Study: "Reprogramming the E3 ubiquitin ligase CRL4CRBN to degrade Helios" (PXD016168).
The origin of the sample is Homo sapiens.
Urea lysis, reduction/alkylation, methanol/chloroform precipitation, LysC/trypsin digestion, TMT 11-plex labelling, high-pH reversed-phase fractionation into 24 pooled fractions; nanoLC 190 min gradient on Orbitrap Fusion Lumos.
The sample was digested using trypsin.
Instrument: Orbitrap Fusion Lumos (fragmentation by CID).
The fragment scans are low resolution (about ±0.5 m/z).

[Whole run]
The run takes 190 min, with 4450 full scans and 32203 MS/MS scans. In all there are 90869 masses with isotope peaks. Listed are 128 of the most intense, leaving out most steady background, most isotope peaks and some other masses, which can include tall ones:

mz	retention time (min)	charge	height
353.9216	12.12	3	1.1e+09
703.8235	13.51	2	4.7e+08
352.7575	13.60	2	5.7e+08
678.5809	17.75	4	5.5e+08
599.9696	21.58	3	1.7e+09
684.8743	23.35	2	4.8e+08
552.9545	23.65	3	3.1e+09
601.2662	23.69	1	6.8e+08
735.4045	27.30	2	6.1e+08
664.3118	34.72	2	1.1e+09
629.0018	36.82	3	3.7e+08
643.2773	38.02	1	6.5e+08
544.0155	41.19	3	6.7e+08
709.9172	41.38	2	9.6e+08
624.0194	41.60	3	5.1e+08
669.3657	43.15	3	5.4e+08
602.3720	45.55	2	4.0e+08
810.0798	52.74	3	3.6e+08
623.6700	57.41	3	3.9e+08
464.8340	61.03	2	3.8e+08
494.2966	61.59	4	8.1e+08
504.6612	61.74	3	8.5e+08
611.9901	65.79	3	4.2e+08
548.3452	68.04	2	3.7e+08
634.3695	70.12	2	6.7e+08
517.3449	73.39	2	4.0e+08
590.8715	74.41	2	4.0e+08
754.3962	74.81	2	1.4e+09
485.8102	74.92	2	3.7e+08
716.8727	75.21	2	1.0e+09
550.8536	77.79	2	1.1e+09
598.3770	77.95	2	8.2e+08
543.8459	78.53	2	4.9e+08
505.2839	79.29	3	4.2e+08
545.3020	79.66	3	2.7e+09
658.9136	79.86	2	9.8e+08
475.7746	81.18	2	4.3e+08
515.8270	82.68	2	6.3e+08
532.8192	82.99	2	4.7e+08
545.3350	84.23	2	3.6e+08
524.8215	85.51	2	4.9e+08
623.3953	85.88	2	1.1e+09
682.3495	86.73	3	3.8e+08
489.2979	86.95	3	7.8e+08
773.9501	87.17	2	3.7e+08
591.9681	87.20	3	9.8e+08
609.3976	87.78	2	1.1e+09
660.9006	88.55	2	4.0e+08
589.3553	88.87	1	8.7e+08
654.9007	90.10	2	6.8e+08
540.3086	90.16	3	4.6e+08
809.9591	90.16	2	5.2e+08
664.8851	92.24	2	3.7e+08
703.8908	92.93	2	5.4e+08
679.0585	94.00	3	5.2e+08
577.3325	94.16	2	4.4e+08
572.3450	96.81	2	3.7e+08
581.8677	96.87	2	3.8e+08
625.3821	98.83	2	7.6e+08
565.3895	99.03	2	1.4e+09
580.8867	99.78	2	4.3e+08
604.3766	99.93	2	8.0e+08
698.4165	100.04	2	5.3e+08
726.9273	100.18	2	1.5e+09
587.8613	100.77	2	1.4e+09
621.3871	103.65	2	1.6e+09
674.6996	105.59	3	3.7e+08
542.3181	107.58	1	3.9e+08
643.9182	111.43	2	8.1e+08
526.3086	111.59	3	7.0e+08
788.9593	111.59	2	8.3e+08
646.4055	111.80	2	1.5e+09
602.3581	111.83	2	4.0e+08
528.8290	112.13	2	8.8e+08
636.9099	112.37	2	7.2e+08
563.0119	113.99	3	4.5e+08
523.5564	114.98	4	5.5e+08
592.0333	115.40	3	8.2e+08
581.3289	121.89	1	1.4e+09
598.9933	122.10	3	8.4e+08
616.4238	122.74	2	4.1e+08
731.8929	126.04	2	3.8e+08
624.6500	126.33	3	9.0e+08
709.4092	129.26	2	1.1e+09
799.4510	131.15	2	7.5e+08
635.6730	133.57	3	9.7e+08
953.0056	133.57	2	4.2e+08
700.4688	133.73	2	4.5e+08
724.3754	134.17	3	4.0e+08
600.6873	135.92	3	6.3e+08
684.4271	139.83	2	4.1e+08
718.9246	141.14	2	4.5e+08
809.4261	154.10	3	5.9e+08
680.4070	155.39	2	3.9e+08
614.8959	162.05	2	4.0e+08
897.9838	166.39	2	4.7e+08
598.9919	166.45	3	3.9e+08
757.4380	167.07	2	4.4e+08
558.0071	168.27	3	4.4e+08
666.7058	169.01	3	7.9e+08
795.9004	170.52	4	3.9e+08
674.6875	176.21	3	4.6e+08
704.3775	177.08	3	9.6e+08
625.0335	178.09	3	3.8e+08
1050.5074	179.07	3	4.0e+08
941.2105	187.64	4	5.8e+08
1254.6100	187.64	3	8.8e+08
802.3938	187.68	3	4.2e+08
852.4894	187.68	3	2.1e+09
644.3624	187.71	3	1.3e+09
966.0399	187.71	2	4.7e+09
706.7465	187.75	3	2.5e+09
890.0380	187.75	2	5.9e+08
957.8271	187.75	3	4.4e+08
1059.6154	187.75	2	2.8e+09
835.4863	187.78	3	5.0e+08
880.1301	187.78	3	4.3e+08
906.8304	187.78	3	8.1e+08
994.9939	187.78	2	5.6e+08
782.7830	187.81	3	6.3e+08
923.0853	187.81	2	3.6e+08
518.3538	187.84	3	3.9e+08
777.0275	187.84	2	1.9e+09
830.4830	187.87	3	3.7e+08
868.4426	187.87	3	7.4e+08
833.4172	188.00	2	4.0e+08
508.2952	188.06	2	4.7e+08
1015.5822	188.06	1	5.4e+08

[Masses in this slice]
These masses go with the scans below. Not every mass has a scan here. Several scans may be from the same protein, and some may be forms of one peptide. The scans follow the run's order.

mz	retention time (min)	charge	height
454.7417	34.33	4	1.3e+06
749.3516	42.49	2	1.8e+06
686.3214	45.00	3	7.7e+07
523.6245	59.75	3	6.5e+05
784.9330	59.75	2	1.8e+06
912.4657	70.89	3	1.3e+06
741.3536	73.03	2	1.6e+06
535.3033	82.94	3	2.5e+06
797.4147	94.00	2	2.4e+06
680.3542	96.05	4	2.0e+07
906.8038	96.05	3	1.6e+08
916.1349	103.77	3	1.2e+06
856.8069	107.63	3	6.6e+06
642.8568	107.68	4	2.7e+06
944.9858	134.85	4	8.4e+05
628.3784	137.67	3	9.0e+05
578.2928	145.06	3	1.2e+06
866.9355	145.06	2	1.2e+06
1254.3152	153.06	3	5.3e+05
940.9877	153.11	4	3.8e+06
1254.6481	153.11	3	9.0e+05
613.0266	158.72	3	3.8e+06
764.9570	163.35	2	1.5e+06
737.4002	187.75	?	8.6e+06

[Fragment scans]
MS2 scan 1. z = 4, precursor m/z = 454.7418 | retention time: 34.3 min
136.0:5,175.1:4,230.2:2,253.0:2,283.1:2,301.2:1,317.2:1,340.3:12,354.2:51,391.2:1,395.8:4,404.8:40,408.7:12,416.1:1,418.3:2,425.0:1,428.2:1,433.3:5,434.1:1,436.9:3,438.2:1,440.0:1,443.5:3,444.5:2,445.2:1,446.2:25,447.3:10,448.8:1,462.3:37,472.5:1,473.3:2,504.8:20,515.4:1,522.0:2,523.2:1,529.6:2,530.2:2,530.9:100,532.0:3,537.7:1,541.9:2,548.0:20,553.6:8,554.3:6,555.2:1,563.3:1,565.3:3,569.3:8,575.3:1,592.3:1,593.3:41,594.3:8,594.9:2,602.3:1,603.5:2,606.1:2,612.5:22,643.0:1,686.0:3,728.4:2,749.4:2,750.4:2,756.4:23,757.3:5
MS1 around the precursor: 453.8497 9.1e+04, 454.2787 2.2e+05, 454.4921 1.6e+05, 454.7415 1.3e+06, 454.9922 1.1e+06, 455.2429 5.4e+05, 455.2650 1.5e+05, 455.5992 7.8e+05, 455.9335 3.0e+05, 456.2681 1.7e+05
Top candidate: (+229.16)-SEFYHDEFK(+229.16)R (prob. 0.99)
Protein: Gigaxonin (GAN, Q9H2C0)
Peak labels:
| m/z | ion |
|---|---|
| 175.1 | y1 |
| 340.3 | y3++ |
| 404.8 | y4++ |
| 462.3 | y5++ |
| 530.9 | y6++ |
| 354.2 | y6+++ |
| 612.5 | y7++ |
| 408.7 | y7+++ |
| 686.0 | y8++ |
| 446.2 | b2 |
| 593.3 | b3 |
| 756.4 | b4 |
| 504.8 | b6++ |
| 569.3 | b7++ |
| 548.0 | b9+++ |
| 418.3 | a2 |
| 565.3 | a3 |
| 728.4 | a4 |
| 136.0 | imm(Y) |
| 594.3 | b3 isotope |
| 757.3 | b4 isotope |

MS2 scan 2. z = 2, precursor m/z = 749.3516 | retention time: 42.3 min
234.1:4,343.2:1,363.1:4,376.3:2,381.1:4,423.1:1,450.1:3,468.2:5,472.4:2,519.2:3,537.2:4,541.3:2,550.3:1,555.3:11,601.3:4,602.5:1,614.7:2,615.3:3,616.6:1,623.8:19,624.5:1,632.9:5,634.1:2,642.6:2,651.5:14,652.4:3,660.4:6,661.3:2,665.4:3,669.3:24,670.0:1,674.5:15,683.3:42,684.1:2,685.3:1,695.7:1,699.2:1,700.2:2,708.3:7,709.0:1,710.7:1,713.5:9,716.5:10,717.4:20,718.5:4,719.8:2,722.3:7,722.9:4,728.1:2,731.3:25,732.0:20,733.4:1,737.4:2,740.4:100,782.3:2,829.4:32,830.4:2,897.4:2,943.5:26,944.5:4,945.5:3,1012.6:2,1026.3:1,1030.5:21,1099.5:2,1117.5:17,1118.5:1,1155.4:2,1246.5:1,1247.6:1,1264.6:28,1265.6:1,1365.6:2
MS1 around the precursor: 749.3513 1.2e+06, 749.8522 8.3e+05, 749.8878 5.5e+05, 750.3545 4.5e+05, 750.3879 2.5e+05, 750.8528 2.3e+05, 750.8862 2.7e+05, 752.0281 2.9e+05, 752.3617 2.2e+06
Top candidate: (+229.16)-LEEDINSSM(+15.99)TN (prob. 0.99)
Protein: Poly(rC)-binding protein 1 (PCBP1, Q15365)
Peak labels:
| m/z | ion |
|---|---|
| 234.1 | y2 |
| 381.1 | y3 |
| 468.2 | y4 |
| 555.3 | y5 |
| 669.3 | y6 |
| 782.3 | y7 |
| 897.4 | y8 |
| 601.3 | b3 |
| 716.5 | b4 |
| 829.4 | b5 |
| 943.5 | b6 |
| 1030.5 | b7 |
| 1117.5 | b8 |
| 1264.6 | b9 |
| 1365.6 | b10 |
| 363.1 | y3-H2O |
| 450.1 | y4-H2O |
| 537.2 | y5-H2O |
| 1099.5 | b8-H2O |
| 740.4 | p-H2O++ |
| 830.4 | b5 isotope |
| 944.5 | b6 isotope |
| 1118.5 | b8 isotope |
| 1265.6 | b9 isotope |

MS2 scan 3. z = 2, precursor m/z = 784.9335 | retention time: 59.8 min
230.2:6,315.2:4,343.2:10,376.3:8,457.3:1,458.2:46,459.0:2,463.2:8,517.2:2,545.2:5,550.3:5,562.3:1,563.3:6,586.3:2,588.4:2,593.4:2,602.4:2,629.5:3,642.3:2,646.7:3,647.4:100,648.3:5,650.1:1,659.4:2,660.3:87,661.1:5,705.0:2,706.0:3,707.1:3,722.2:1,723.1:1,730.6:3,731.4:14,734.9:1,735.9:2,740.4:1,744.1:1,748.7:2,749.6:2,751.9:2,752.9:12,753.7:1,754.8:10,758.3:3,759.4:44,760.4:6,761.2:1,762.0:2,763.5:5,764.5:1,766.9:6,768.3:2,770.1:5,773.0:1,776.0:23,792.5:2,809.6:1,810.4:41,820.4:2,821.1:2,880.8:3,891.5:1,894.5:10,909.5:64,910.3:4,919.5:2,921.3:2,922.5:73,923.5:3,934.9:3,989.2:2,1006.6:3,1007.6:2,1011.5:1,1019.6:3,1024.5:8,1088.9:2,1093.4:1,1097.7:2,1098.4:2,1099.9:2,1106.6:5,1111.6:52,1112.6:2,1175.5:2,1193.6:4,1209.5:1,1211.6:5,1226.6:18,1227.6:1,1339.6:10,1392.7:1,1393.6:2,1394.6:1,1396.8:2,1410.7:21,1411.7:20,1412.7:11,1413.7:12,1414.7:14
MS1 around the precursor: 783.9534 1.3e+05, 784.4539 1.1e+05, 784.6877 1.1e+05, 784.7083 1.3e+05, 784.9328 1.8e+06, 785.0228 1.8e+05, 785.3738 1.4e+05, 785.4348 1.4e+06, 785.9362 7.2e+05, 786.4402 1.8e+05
Top candidate: (+229.16)-LDSDVYPSSK(+229.16) (prob. 0.99)
Protein: Glutamine and serine-rich protein 1 (QSER1, Q2KHR3)
Peak labels:
| m/z | ion |
|---|---|
| 376.3 | y1 |
| 463.2 | y2 |
| 550.3 | y3 |
| 647.4 | y4 |
| 810.4 | y5 |
| 909.5 | y6 |
| 1024.5 | y7 |
| 1111.6 | y8 |
| 1226.6 | y9 |
| 343.2 | b1 |
| 458.2 | b2 |
| 545.2 | b3 |
| 660.3 | b4 |
| 759.4 | b5 |
| 922.5 | b6 |
| 1019.6 | b7 |
| 1106.6 | b8 |
| 1193.6 | b9 |
| 1006.6 | y7-H2O |
| 642.3 | b4-H2O |
| 1175.5 | b9-H2O |
| 315.2 | a1 |
| 731.4 | a5 |
| 894.5 | a6 |
| 776.0 | p-H2O++ |
| 648.3 | y4 isotope |
| 760.4 | b5 isotope |
| 923.5 | b6 isotope |
| 1007.6 | y7-H2O isotope |
| 1112.6 | y8 isotope |
| 1227.6 | y9 isotope |

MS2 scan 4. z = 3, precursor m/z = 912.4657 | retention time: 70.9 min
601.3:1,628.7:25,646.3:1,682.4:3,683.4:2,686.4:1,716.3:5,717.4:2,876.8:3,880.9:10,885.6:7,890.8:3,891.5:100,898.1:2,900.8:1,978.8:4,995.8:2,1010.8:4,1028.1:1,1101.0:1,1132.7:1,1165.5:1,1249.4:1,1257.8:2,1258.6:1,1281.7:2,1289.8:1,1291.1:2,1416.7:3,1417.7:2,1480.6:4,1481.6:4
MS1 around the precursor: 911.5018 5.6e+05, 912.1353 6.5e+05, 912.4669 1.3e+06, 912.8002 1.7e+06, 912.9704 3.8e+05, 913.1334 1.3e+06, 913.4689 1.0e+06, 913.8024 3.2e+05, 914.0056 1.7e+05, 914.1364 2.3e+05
Top candidate: (+229.16)-LEEDINSSM(+15.99)TN(+0.98)STAASRPPVTLR (prob. 0.40); else something else (prob. 0.60)
Protein: Poly(rC)-binding protein 1 (PCBP1, Q15365), if the peptide is right
Peak labels:
| m/z | ion |
|---|---|
| 682.4 | y6 |
| 628.7 | y12++ |
| 1010.8 | y19++ |
| 716.3 | b4 |
| 1480.6 | b11 |
| 683.4 | y6 isotope |
| 717.4 | b4 isotope |
| 1481.6 | b11 isotope |

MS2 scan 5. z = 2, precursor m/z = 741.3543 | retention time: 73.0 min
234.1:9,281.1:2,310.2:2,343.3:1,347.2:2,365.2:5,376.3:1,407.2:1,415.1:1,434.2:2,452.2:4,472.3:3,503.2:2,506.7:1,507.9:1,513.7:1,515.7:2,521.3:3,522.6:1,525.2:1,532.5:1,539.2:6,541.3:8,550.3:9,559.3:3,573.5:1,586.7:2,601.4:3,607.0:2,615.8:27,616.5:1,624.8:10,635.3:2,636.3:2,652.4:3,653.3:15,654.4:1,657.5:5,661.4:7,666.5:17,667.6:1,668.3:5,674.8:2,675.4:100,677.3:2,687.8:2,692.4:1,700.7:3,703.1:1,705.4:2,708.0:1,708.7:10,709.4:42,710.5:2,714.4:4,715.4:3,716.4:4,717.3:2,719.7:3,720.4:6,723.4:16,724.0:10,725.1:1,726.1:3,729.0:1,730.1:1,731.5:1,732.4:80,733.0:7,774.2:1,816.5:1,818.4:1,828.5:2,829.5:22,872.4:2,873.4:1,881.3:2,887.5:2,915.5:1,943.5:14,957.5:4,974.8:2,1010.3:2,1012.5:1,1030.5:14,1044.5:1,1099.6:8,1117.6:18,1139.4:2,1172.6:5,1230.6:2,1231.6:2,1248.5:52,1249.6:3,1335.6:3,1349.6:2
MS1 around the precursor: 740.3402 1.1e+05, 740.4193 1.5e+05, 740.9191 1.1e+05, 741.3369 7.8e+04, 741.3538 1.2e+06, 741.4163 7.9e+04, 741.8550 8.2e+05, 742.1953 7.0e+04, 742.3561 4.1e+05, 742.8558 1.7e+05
Relative to scan 2, the neutral mass is about 15.99 Da lighter. Recurring here: that scan's b3, b4, b5, b6, b7, b8 and y2. Shifted by that mass: that scan's b9 to 1248.5, b10 to 1349.6, y3 to 365.2, y4 to 452.2, y5 to 539.2.
Top candidate: (+229.16)-LEEDINSSMTN (prob. 0.99)
Protein: Poly(rC)-binding protein 1 (PCBP1, Q15365)
Peak labels:
| m/z | ion |
|---|---|
| 234.1 | y2 |
| 365.2 | y3 |
| 452.2 | y4 |
| 539.2 | y5 |
| 653.3 | y6 |
| 881.3 | y8 |
| 472.3 | b2 |
| 601.4 | b3 |
| 716.4 | b4 |
| 829.5 | b5 |
| 943.5 | b6 |
| 1030.5 | b7 |
| 1117.6 | b8 |
| 1248.5 | b9 |
| 1349.6 | b10 |
| 347.2 | y3-H2O |
| 521.3 | y5-H2O |
| 635.3 | y6-H2O |
| 1099.6 | b8-H2O |
| 1231.6 | b9-NH3 |
| 732.4 | p-H2O++ |
| 654.4 | y6 isotope |
| 717.3 | b4 isotope |
| 1249.6 | b9 isotope |

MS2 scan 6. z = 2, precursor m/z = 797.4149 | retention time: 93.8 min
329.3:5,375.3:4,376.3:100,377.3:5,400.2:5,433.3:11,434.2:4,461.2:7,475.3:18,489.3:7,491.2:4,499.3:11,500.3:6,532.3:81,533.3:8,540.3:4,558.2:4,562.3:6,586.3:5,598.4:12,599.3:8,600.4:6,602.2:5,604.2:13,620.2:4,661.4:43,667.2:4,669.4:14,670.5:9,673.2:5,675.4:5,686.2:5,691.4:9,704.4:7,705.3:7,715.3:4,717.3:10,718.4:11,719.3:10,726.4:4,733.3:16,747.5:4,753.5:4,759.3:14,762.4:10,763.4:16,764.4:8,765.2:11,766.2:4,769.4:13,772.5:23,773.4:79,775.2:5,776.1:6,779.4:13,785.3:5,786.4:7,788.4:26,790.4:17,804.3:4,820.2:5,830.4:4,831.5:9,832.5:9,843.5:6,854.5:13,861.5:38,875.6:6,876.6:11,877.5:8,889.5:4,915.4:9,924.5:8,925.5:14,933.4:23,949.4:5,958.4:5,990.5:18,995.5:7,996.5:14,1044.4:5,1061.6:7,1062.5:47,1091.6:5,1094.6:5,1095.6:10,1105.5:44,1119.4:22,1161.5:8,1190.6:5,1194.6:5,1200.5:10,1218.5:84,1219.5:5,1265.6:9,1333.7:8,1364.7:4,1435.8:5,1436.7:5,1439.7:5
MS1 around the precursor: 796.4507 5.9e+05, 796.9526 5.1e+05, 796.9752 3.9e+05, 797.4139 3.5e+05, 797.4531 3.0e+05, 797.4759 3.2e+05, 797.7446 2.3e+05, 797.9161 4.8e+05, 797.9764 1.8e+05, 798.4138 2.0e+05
Top candidate: IFDIDEAEEGVK(+229.16) (prob. 0.99)
Protein: Eukaryotic translation initiation factor 2 subunit 2 (EIF2S2, P20042)
Peak labels:
| m/z | ion |
|---|---|
| 376.3 | y1 |
| 475.3 | y2 |
| 532.3 | y3 |
| 661.4 | y4 |
| 790.4 | y5 |
| 861.5 | y6 |
| 990.5 | y7 |
| 1105.5 | y8 |
| 1333.7 | y10 |
| 489.3 | b4 |
| 604.2 | b5 |
| 733.3 | b6 |
| 804.3 | b7 |
| 933.4 | b8 |
| 1062.5 | b9 |
| 1119.4 | b10 |
| 773.4 | y5-NH3 |
| 843.5 | y6-H2O |
| 586.3 | b5-H2O |
| 715.3 | b6-H2O |
| 786.4 | b7-H2O |
| 915.4 | b8-H2O |
| 1044.4 | b9-H2O |
| 1200.5 | b11-H2O |
| 461.2 | a4 |
| 705.3 | a6 |
| 1190.6 | a11 |
| 1218.5 | y9 or b11 |
| 788.4 | p-H2O++ |
| 377.3 | y1 isotope |
| 533.3 | y3 isotope |

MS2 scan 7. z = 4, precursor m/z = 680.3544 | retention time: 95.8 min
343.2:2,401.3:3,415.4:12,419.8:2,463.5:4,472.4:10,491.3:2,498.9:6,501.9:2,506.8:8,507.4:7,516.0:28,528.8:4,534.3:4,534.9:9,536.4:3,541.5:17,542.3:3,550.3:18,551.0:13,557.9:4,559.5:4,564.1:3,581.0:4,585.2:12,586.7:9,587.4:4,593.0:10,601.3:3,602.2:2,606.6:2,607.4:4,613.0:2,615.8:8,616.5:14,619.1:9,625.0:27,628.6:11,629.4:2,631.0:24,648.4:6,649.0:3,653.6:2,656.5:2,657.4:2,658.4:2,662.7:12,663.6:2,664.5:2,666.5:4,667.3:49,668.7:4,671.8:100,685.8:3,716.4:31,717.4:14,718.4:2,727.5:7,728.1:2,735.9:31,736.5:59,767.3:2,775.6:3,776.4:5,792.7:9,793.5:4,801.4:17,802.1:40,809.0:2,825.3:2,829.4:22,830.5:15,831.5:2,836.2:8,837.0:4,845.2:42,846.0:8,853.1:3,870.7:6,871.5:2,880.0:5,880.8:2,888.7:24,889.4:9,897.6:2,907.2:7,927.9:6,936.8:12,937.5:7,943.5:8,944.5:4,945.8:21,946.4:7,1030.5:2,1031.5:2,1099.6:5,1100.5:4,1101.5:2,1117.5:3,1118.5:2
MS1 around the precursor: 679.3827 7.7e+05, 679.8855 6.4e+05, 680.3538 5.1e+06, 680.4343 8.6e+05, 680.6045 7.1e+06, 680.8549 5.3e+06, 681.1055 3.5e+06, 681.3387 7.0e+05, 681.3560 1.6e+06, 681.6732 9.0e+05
Relative to scan 5, this peptide measures about 1236.69 Da heavier. The peaks in common include scan 5's b2, b3, b4, b5, b6, b7 and b8.
Top candidate: (+229.16)-LEEDINSSMTNSTAASRPPVTLR (prob. 0.99)
Protein: Poly(rC)-binding protein 1 (PCBP1, Q15365)
Peak labels:
| m/z | ion |
|---|---|
| 628.6 | y12++ |
| 735.9 | y14++ |
| 845.2 | y16++ |
| 593.0 | y17+++ |
| 945.8 | y18++ |
| 631.0 | y18+++ |
| 472.4 | b2 |
| 601.3 | b3 |
| 716.4 | b4 |
| 829.4 | b5 |
| 415.4 | b5++ |
| 943.5 | b6 |
| 1030.5 | b7 |
| 516.0 | b7++ |
| 1117.5 | b8 |
| 1099.6 | b8-H2O |
| 585.2 | y11++ or y5 |
| 801.4 | y15++ or a5 |
| 888.7 | y17++ or b15-H2O++ |
| 717.4 | b4 isotope |
| 830.5 | b5 isotope |
| 944.5 | b6 isotope |
| 1031.5 | b7 isotope |
| 1118.5 | b8 isotope |

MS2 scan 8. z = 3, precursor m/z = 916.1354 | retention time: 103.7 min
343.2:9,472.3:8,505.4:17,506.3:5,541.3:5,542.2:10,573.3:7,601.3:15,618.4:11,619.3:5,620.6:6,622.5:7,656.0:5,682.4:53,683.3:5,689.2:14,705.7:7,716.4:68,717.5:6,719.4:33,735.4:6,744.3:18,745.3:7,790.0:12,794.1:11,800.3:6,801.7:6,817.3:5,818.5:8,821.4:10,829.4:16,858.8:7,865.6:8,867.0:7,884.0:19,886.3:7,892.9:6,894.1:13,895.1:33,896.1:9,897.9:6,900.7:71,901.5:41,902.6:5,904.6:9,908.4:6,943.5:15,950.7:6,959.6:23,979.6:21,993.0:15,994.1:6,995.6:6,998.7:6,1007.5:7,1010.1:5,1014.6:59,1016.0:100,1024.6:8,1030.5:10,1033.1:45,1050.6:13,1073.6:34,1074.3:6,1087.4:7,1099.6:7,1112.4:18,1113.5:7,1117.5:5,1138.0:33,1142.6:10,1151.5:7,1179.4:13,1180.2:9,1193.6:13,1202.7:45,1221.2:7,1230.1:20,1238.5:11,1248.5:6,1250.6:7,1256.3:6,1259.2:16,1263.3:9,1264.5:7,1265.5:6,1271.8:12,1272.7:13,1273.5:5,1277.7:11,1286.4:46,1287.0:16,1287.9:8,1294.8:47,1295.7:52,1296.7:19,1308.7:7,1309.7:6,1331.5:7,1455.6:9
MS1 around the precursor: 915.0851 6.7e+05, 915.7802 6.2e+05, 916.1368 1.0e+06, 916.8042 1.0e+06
Top candidate: no reliable match

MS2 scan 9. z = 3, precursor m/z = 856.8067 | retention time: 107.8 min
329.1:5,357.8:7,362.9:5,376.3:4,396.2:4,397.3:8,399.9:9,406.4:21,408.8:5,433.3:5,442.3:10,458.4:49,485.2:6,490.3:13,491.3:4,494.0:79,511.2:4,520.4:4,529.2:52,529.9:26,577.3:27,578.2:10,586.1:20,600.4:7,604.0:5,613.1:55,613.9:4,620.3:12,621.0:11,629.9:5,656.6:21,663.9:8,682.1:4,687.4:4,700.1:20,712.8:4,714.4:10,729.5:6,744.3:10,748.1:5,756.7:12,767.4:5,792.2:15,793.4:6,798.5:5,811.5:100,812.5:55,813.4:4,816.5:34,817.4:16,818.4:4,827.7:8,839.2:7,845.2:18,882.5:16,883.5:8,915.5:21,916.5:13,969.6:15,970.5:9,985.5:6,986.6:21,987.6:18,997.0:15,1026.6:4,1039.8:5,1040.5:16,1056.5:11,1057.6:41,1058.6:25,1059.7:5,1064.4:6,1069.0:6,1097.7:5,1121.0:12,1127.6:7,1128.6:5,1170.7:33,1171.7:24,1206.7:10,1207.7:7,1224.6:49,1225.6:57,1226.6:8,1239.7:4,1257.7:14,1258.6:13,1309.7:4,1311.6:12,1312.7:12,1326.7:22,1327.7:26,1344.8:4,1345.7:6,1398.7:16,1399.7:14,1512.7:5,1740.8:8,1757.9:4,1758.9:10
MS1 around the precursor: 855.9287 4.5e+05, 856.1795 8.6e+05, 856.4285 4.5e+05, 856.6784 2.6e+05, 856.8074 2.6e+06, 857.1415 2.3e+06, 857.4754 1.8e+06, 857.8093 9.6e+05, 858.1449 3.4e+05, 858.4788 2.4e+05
Top candidate: (+229.16)-VLSASEVAALSSPASSAPHSGGK(+229.16) (prob. 0.99)
Protein: Chromodomain-helicase-DNA-binding protein 8 (CHD8, Q9HCK8)
Peak labels:
| m/z | ion |
|---|---|
| 376.3 | y1 |
| 433.3 | y2 |
| 490.3 | y3 |
| 577.3 | y4 |
| 714.4 | y5 |
| 357.8 | y5++ |
| 811.5 | y6 |
| 406.4 | y6++ |
| 882.5 | y7 |
| 969.6 | y8 |
| 1056.5 | y9 |
| 1127.6 | y10 |
| 1224.6 | y11 |
| 613.1 | y11++ |
| 1311.6 | y12 |
| 656.6 | y12++ |
| 1398.7 | y13 |
| 700.1 | y13++ |
| 792.2 | y15++ |
| 827.7 | y16++ |
| 985.5 | y19++ |
| 1121.0 | y22++ |
| 329.1 | b1 |
| 442.3 | b2 |
| 600.4 | b4 |
| 687.4 | b5 |
| 816.5 | b6 |
| 915.5 | b7 |
| 458.4 | b7++ |
| 986.6 | b8 |
| 494.0 | b8++ |
| 1057.6 | b9 |
| 1170.7 | b10 |
| 586.1 | b10++ |
| 1257.7 | b11 |
| 1344.8 | b12 |
| 1512.7 | b14 |
| 1757.9 | b17 |
| 997.0 | b19++ |
| 604.0 | y11-H2O++ |
| 798.5 | b6-H2O |
| 1239.7 | b11-H2O |
| 620.3 | b11-H2O++ |
| 1326.7 | b12-H2O |
| 663.9 | b12-H2O++ |
| 756.7 | y14++ or b14++ |
| 1040.5 | b20++ or b9-NH3 |
| 491.3 | y3 isotope |
| 578.2 | y4 isotope |
| 812.5 | y6 isotope |
| 817.4 | b6 isotope |
| 883.5 | y7 isotope |
| 916.5 | b7 isotope |
| 970.5 | y8 isotope |
| 1058.6 | b9 isotope |
| 1128.6 | y10 isotope |
| 1171.7 | b10 isotope |
| 1258.6 | b11 isotope |
| 1312.7 | y12 isotope |
| 1399.7 | y13 isotope |

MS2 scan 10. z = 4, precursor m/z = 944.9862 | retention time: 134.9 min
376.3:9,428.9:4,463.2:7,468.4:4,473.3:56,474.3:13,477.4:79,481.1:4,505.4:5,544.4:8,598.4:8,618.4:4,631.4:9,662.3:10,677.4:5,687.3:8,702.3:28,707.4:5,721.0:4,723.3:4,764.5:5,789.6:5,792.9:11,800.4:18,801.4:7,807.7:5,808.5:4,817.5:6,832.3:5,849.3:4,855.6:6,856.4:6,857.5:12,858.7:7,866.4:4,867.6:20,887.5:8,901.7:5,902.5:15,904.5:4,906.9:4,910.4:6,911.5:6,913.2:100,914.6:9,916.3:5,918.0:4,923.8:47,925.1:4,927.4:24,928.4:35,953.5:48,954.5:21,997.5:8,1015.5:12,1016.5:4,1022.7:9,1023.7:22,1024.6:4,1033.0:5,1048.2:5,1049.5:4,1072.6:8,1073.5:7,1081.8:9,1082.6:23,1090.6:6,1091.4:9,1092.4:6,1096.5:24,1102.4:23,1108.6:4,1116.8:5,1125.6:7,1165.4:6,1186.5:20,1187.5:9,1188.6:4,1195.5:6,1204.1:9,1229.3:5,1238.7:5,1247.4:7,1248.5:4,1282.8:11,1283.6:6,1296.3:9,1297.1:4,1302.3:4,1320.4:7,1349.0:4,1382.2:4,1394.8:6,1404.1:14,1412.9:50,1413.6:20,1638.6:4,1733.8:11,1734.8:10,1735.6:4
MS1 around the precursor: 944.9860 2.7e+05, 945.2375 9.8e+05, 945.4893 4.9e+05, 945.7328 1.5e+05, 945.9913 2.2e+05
Top candidate: (+229.16)-SQEILSQGNPFM(+15.99)GVSATAVSSSSAGGQPPQSAPK(+229.16) (prob. 0.99)
Protein: Chromodomain-helicase-DNA-binding protein 8 (CHD8, Q9HCK8)
Peak labels:
| m/z | ion |
|---|---|
| 376.3 | y1 |
| 473.3 | y2 |
| 544.4 | y3 |
| 631.4 | y4 |
| 953.5 | y7 |
| 477.4 | y7++ |
| 1195.5 | y10 |
| 598.4 | y10++ |
| 677.4 | y12++ |
| 721.0 | y13++ |
| 857.5 | y16++ |
| 1022.7 | y20++ |
| 1296.3 | y25++ |
| 687.3 | b4 |
| 800.4 | b5 |
| 887.5 | b6 |
| 1015.5 | b7 |
| 1072.6 | b8 |
| 1186.5 | b9 |
| 1733.8 | b14 |
| 867.6 | b14++ |
| 1125.6 | b20++ |
| 1412.9 | b27++ |
| 1413.6 | b11-NH3 |
| 1023.7 | b18-H2O++ |
| 1282.8 | b24-H2O++ |
| 1204.1 | b22-H2O++ or b22-NH3++ |
| 474.3 | y2 isotope |
| 801.4 | b5 isotope |
| 954.5 | y7 isotope |
| 1016.5 | b7 isotope |
| 1187.5 | b9 isotope |
| 1734.8 | b14 isotope |

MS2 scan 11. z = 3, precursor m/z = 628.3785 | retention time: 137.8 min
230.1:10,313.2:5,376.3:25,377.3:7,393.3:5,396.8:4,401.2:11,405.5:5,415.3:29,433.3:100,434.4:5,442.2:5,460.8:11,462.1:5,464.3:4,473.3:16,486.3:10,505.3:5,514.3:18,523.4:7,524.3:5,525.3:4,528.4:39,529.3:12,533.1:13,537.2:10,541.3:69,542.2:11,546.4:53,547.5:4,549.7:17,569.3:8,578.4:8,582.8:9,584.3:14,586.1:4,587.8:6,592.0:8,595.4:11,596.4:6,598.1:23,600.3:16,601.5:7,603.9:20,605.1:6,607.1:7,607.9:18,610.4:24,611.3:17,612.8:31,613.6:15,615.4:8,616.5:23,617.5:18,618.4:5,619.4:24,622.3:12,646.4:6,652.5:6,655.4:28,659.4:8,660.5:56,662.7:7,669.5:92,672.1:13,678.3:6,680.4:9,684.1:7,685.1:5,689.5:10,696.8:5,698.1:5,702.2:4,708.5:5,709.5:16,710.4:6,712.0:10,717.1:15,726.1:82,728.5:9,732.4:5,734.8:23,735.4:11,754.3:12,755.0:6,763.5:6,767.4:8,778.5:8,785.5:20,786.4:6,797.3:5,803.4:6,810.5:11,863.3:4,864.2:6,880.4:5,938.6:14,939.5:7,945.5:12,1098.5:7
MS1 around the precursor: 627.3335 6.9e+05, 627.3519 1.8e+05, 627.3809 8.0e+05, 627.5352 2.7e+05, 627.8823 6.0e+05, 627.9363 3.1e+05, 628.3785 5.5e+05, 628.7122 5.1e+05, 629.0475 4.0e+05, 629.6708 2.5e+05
Top candidate: (+229.16)-LVVPATQC(+57.02)GS(-18.01)LIGK(+229.16) (prob. 0.90)
Protein: Poly(rC)-binding protein 1 (PCBP1, Q15365)
Peak labels:
| m/z | ion |
|---|---|
| 376.3 | y1 |
| 433.3 | y2 |
| 546.4 | y3 |
| 659.4 | y4 |
| 728.5 | y5 |
| 785.5 | y6 |
| 945.5 | y7 |
| 473.3 | y7++ |
| 537.2 | y8++ |
| 587.8 | y9++ |
| 672.1 | y11++ |
| 541.3 | b3 |
| 709.5 | b5 |
| 810.5 | b6 |
| 938.6 | b7 |
| 1098.5 | b8 |
| 549.7 | b8++ |
| 578.4 | b9++ |
| 612.8 | b10++ |
| 669.5 | b11++ |
| 726.1 | b12++ |
| 754.3 | b13++ |
| 528.4 | y3-H2O |
| 767.4 | y6-H2O |
| 523.4 | b3-H2O |
| 460.8 | b7-H2O++ |
| 603.9 | b10-H2O++ |
| 660.5 | b11-H2O++ |
| 717.1 | b12-H2O++ |
| 622.3 | p-H2O+++ |
| 377.3 | y1 isotope |
| 434.4 | y2 isotope |
| 529.3 | y3-H2O isotope |
| 542.2 | b3 isotope |
| 547.5 | y3 isotope |
| 786.4 | y6 isotope |
| 939.5 | b7 isotope |

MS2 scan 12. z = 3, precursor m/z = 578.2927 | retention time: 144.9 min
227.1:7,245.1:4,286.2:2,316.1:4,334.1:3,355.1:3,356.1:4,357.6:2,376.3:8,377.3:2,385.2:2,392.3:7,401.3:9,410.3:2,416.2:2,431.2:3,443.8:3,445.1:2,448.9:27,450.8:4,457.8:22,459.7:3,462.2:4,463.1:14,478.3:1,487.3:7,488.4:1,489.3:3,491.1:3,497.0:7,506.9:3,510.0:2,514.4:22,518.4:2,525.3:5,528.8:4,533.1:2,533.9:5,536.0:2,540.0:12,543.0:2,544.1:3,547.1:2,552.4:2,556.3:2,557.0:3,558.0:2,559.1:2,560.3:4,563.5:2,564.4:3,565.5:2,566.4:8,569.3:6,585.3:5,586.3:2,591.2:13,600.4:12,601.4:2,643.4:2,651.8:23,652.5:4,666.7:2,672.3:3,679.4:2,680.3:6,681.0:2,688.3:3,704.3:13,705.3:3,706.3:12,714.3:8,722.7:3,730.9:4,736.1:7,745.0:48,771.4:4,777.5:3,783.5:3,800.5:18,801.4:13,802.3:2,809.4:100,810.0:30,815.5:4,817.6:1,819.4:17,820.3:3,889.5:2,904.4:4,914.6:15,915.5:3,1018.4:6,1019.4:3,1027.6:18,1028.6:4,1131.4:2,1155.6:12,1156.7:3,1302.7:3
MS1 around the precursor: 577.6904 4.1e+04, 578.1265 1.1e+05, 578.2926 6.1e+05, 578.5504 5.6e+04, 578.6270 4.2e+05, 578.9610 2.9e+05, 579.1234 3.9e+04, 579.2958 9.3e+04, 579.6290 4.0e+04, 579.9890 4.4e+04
Top candidate: (+229.16)-DAAINSLLQM(+15.99)GEEP (prob. 0.99)
Protein: Toll-interacting protein (TOLLIP, Q9H0E2)
Peak labels:
| m/z | ion |
|---|---|
| 245.1 | y2 |
| 431.2 | y4 |
| 706.3 | y6 |
| 819.4 | y7 |
| 487.3 | b3 |
| 600.4 | b4 |
| 714.3 | b5 |
| 914.6 | b7 |
| 457.8 | b7++ |
| 1027.6 | b8 |
| 514.4 | b8++ |
| 1155.6 | b9 |
| 1302.7 | b10 |
| 651.8 | b10++ |
| 680.3 | b11++ |
| 745.0 | b12++ |
| 809.4 | b13++ |
| 227.1 | y2-H2O |
| 688.3 | y6-H2O |
| 783.5 | b6-H2O |
| 448.9 | b7-H2O++ |
| 800.5 | b13-H2O++ |
| 401.3 | b6++ or y7-H2O++ |
| 488.4 | b3 isotope |
| 601.4 | b4 isotope |
| 820.3 | y7 isotope |
| 915.5 | b7 isotope |
| 1028.6 | b8 isotope |
| 1156.7 | b9 isotope |

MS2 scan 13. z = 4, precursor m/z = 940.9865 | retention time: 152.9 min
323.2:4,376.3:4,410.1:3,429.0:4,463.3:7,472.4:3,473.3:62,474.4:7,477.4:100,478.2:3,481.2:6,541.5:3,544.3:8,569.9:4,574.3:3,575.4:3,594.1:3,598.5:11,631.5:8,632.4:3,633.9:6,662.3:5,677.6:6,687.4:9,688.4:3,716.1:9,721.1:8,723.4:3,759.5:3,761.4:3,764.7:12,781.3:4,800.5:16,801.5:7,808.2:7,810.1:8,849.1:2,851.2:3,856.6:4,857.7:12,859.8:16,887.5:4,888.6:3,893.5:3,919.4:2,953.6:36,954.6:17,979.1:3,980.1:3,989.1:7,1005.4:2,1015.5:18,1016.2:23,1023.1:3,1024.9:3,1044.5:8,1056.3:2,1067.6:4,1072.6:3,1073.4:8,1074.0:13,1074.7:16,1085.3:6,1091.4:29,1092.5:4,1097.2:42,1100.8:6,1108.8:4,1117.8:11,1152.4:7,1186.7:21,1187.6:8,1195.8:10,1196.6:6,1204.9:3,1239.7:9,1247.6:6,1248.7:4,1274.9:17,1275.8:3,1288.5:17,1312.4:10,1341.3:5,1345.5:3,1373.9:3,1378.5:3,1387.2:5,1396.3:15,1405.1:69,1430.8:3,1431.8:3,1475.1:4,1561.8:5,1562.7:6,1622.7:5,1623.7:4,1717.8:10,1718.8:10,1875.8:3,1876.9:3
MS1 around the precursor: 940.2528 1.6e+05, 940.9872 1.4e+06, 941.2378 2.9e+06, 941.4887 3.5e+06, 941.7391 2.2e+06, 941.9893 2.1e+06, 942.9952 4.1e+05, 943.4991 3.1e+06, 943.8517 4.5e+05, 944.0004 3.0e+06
Compared with scan 10, the neutral mass is about 16.00 Da lighter. The peaks in common include that scan's y2, y3, y4, y7, y7++, y10++, y13++ and y16++. Shifted by that mass, divided by the ion's charge: that scan's b14 to 1717.8, b20++ to 1117.8, b27++ to 1405.1, y25++ to 1288.5.
Top candidate: (+229.16)-SQEILSQGNPFMGVSATAVSSSSAGGQPPQSAPK(+229.16) (prob. 0.99)
Protein: Chromodomain-helicase-DNA-binding protein 8 (CHD8, Q9HCK8)
Peak labels:
| m/z | ion |
|---|---|
| 376.3 | y1 |
| 473.3 | y2 |
| 544.3 | y3 |
| 631.5 | y4 |
| 759.5 | y5 |
| 856.6 | y6 |
| 953.6 | y7 |
| 477.4 | y7++ |
| 569.9 | y9++ |
| 598.5 | y10++ |
| 721.1 | y13++ |
| 764.7 | y14++ |
| 857.7 | y16++ |
| 979.1 | y19++ |
| 1100.8 | y22++ |
| 1239.7 | y24++ |
| 1288.5 | y25++ |
| 1373.9 | y27++ |
| 574.3 | b3 |
| 687.4 | b4 |
| 800.5 | b5 |
| 887.5 | b6 |
| 1015.5 | b7 |
| 1072.6 | b8 |
| 1186.7 | b9 |
| 1430.8 | b11 |
| 716.1 | b11++ |
| 1561.8 | b12 |
| 810.1 | b13++ |
| 1717.8 | b14 |
| 989.1 | b17++ |
| 1074.0 | b19++ |
| 1117.8 | b20++ |
| 1312.4 | b25++ |
| 1405.1 | b27++ |
| 1274.9 | b24-H2O++ |
| 1195.8 | y10 or b22-H2O++ |
| 474.4 | y2 isotope |
| 632.4 | y4 isotope |
| 688.4 | b4 isotope |
| 801.5 | b5 isotope |
| 954.6 | y7 isotope |
| 1187.6 | b9 isotope |
| 1431.8 | b11 isotope |
| 1562.7 | b12 isotope |
| 1718.8 | b14 isotope |

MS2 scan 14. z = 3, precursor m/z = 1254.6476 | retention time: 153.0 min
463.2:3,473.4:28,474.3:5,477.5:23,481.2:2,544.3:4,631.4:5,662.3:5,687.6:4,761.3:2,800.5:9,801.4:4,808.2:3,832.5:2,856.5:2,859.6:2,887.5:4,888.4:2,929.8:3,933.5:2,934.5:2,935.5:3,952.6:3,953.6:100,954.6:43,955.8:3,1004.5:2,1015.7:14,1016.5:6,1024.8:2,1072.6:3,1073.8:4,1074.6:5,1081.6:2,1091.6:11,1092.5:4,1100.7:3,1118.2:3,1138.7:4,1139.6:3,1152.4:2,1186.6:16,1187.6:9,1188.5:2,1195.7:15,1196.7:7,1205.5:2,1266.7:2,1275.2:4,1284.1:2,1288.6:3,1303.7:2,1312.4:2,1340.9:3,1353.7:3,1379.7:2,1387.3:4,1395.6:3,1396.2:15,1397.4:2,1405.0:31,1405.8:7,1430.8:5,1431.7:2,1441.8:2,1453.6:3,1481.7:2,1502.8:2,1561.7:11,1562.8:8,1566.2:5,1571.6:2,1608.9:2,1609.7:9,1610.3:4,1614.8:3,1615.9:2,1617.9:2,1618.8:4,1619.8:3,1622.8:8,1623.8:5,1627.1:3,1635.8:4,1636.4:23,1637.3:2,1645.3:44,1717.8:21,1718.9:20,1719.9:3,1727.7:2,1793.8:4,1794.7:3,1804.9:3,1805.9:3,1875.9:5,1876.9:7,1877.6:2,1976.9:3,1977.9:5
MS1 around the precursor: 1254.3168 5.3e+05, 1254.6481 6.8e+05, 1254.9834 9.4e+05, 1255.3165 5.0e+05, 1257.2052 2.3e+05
Compared with scan 13, this peptide measures about 1.00 Da heavier. The peaks in common include scan 13's b27++, y2, y3, y4, y6, y7, y7++ and y22++.
Top candidate: (+229.16)-SQEILSQGN(+0.98)PFMGVSATAVSSSSAGGQPPQSAPK(+229.16) (prob. 0.70); else (+229.16)-SQEILSQ(+0.98)GNPFMGVSATAVSSSSAGGQPPQSAPK(+229.16) (prob. 0.15); else something else (prob. 0.15)
Protein: Chromodomain-helicase-DNA-binding protein 8 (CHD8, Q9HCK8)
Peak labels (best match):
| m/z | ion |
|---|---|
| 473.4 | y2 |
| 544.3 | y3 |
| 631.4 | y4 |
| 856.5 | y6 |
| 953.6 | y7 |
| 477.5 | y7++ |
| 1081.6 | y8 |
| 1138.7 | y9 |
| 1195.7 | y10 |
| 1353.7 | y12 |
| 1614.8 | y15 |
| 1100.7 | y22++ |
| 800.5 | b5 |
| 887.5 | b6 |
| 1015.7 | b7 |
| 1072.6 | b8 |
| 1977.9 | b17 |
| 1074.6 | b19++ |
| 1118.2 | b20++ |
| 1405.0 | b27++ |
| 1609.7 | b31++ |
| 1645.3 | b32++ |
| 935.5 | y7-H2O |
| 1091.6 | y22-H2O++ |
| 1275.2 | b24-H2O++ |
| 1303.7 | b25-H2O++ |
| 1396.2 | b27-H2O++ |
| 1636.4 | b32-H2O++ |
| 859.6 | a6 |
| 474.3 | y2 isotope |
| 801.4 | b5 isotope |
| 888.4 | b6 isotope |
| 954.6 | y7 isotope |
| 1016.5 | b7 isotope |
| 1139.6 | y9 isotope |
| 1196.7 | y10 isotope |
| 1615.9 | y15 isotope |

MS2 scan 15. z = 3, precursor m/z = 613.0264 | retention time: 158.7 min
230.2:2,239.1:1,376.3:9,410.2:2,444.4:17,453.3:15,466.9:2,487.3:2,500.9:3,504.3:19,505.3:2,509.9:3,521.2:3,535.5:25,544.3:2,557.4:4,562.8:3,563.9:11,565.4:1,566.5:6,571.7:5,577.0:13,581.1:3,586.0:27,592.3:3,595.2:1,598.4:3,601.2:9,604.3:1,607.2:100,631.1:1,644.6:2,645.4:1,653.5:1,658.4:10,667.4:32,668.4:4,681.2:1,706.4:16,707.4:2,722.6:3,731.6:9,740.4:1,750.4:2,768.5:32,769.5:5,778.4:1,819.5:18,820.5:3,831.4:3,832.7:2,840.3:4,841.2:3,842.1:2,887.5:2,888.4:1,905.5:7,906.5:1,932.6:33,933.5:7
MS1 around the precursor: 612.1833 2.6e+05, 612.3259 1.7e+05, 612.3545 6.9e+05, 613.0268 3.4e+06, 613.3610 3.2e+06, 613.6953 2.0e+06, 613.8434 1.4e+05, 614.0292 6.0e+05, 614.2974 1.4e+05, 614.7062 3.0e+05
Top candidate: (+229.16)-SFLEILHTYQK(+229.16) (prob. 0.99)
Protein: Paired amphipathic helix protein Sin3b (SIN3B, O75182)
Peak labels:
| m/z | ion |
|---|---|
| 376.3 | y1 |
| 504.3 | y2 |
| 667.4 | y3 |
| 768.5 | y4 |
| 905.5 | y5 |
| 453.3 | y5++ |
| 509.9 | y6++ |
| 566.5 | y7++ |
| 706.4 | b4 |
| 819.5 | b5 |
| 932.6 | b6 |
| 535.5 | b7++ |
| 586.0 | b8++ |
| 731.6 | b10++ |
| 487.3 | y2-NH3 |
| 887.5 | y5-H2O |
| 444.4 | y5-H2O++ |
| 557.4 | y7-H2O++ |
| 577.0 | b8-H2O++ |
| 658.4 | b9-H2O++ |
| 607.2 | p-H2O+++ |
| 505.3 | y2 isotope |
| 668.4 | y3 isotope |
| 707.4 | b4 isotope |
| 769.5 | y4 isotope |
| 820.5 | b5 isotope |
| 888.4 | y5-H2O isotope |
| 906.5 | y5 isotope |
| 933.5 | b6 isotope |

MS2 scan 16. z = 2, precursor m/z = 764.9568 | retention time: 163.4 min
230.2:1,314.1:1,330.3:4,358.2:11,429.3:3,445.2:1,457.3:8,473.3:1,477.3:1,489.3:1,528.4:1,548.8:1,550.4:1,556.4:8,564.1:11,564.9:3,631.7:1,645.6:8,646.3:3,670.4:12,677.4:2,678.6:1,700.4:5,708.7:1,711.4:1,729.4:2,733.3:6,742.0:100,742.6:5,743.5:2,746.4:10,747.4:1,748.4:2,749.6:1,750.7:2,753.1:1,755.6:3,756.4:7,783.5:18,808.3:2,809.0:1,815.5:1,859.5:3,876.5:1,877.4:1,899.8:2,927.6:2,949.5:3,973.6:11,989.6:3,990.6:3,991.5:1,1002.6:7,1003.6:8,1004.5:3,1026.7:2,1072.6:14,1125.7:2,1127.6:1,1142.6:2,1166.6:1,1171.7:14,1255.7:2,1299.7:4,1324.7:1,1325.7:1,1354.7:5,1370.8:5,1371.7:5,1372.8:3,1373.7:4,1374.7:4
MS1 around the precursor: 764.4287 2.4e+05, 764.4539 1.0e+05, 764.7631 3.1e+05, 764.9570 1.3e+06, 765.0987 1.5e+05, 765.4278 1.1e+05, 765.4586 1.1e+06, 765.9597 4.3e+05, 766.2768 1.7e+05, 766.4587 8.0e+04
Top candidate: (+229.16)-QVVNIPS(+27.99)FIVR (prob. 0.80); else something else (prob. 0.20)
Protein: Small ribosomal subunit protein uS4 (RPS9, P46781), if the peptide is right
Peak labels:
| m/z | ion |
|---|---|
| 746.4 | y6 |
| 859.5 | y7 |
| 973.6 | y8 |
| 1072.6 | y9 |
| 1171.7 | y10 |
| 358.2 | b1 |
| 457.3 | b2 |
| 556.4 | b3 |
| 670.4 | b4 |
| 783.5 | b5 |
| 1142.6 | b8 |
| 1255.7 | b9 |
| 1354.7 | b10 |
| 1125.7 | b8-NH3 |
| 330.3 | a1 |
| 429.3 | a2 |
| 747.4 | y6 isotope |

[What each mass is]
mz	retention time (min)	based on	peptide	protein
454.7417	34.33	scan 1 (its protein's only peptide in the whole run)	(+229.16)-SEFYHDEFK(+229.16)R	GAN (rests on one peptide)
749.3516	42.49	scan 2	(+229.16)-LEEDINSSM(+15.99)TN	PCBP1
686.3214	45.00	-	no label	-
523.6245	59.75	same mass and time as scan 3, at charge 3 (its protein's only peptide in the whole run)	(+229.16)-LDSDVYPSSK(+229.16)	QSER1 (rests on one peptide)
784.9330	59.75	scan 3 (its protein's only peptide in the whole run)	(+229.16)-LDSDVYPSSK(+229.16)	QSER1 (rests on one peptide)
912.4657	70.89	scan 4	(+229.16)-LEEDINSSM(+15.99)TN(+0.98)STAASRPPVTLR (only a guess)	PCBP1, if the peptide is right
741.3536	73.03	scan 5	(+229.16)-LEEDINSSMTN	PCBP1
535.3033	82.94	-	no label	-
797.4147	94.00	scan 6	IFDIDEAEEGVK(+229.16)	EIF2S2
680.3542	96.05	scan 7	(+229.16)-LEEDINSSMTNSTAASRPPVTLR	PCBP1
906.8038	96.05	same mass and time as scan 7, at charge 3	(+229.16)-LEEDINSSMTNSTAASRPPVTLR	PCBP1
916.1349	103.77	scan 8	no label	-
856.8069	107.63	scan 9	(+229.16)-VLSASEVAALSSPASSAPHSGGK(+229.16)	CHD8
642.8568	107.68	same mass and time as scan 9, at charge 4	(+229.16)-VLSASEVAALSSPASSAPHSGGK(+229.16)	CHD8
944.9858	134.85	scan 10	(+229.16)-SQEILSQGNPFM(+15.99)GVSATAVSSSSAGGQPPQSAPK(+229.16)	CHD8
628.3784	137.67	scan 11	(+229.16)-LVVPATQC(+57.02)GS(-18.01)LIGK(+229.16)	PCBP1
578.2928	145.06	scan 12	(+229.16)-DAAINSLLQM(+15.99)GEEP	TOLLIP
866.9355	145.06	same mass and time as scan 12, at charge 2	(+229.16)-DAAINSLLQM(+15.99)GEEP	TOLLIP
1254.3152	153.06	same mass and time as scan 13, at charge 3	(+229.16)-SQEILSQGNPFMGVSATAVSSSSAGGQPPQSAPK(+229.16)	CHD8
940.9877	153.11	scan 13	(+229.16)-SQEILSQGNPFMGVSATAVSSSSAGGQPPQSAPK(+229.16)	CHD8
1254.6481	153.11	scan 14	(+229.16)-SQEILSQGN(+0.98)PFMGVSATAVSSSSAGGQPPQSAPK(+229.16) (uncertain)	CHD8
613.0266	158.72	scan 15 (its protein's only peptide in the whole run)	(+229.16)-SFLEILHTYQK(+229.16)	SIN3B (rests on one peptide)
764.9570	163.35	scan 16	(+229.16)-QVVNIPS(+27.99)FIVR (uncertain)	RPS9, if the peptide is right
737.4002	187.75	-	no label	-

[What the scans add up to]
- Scans 2, 5, 7 and 11: 3 peptides of Poly(rC)-binding protein 1 (PCBP1, Q15365). These scans cover residues 79-115 of its 356 residues. Scan 4 may belong here too.
- Scans 9, 10, 13 and 14: 2 peptides of Chromodomain-helicase-DNA-binding protein 8 (CHD8, Q9HCK8). These scans cover residues 125-158 and 421-443 of its 2581 residues.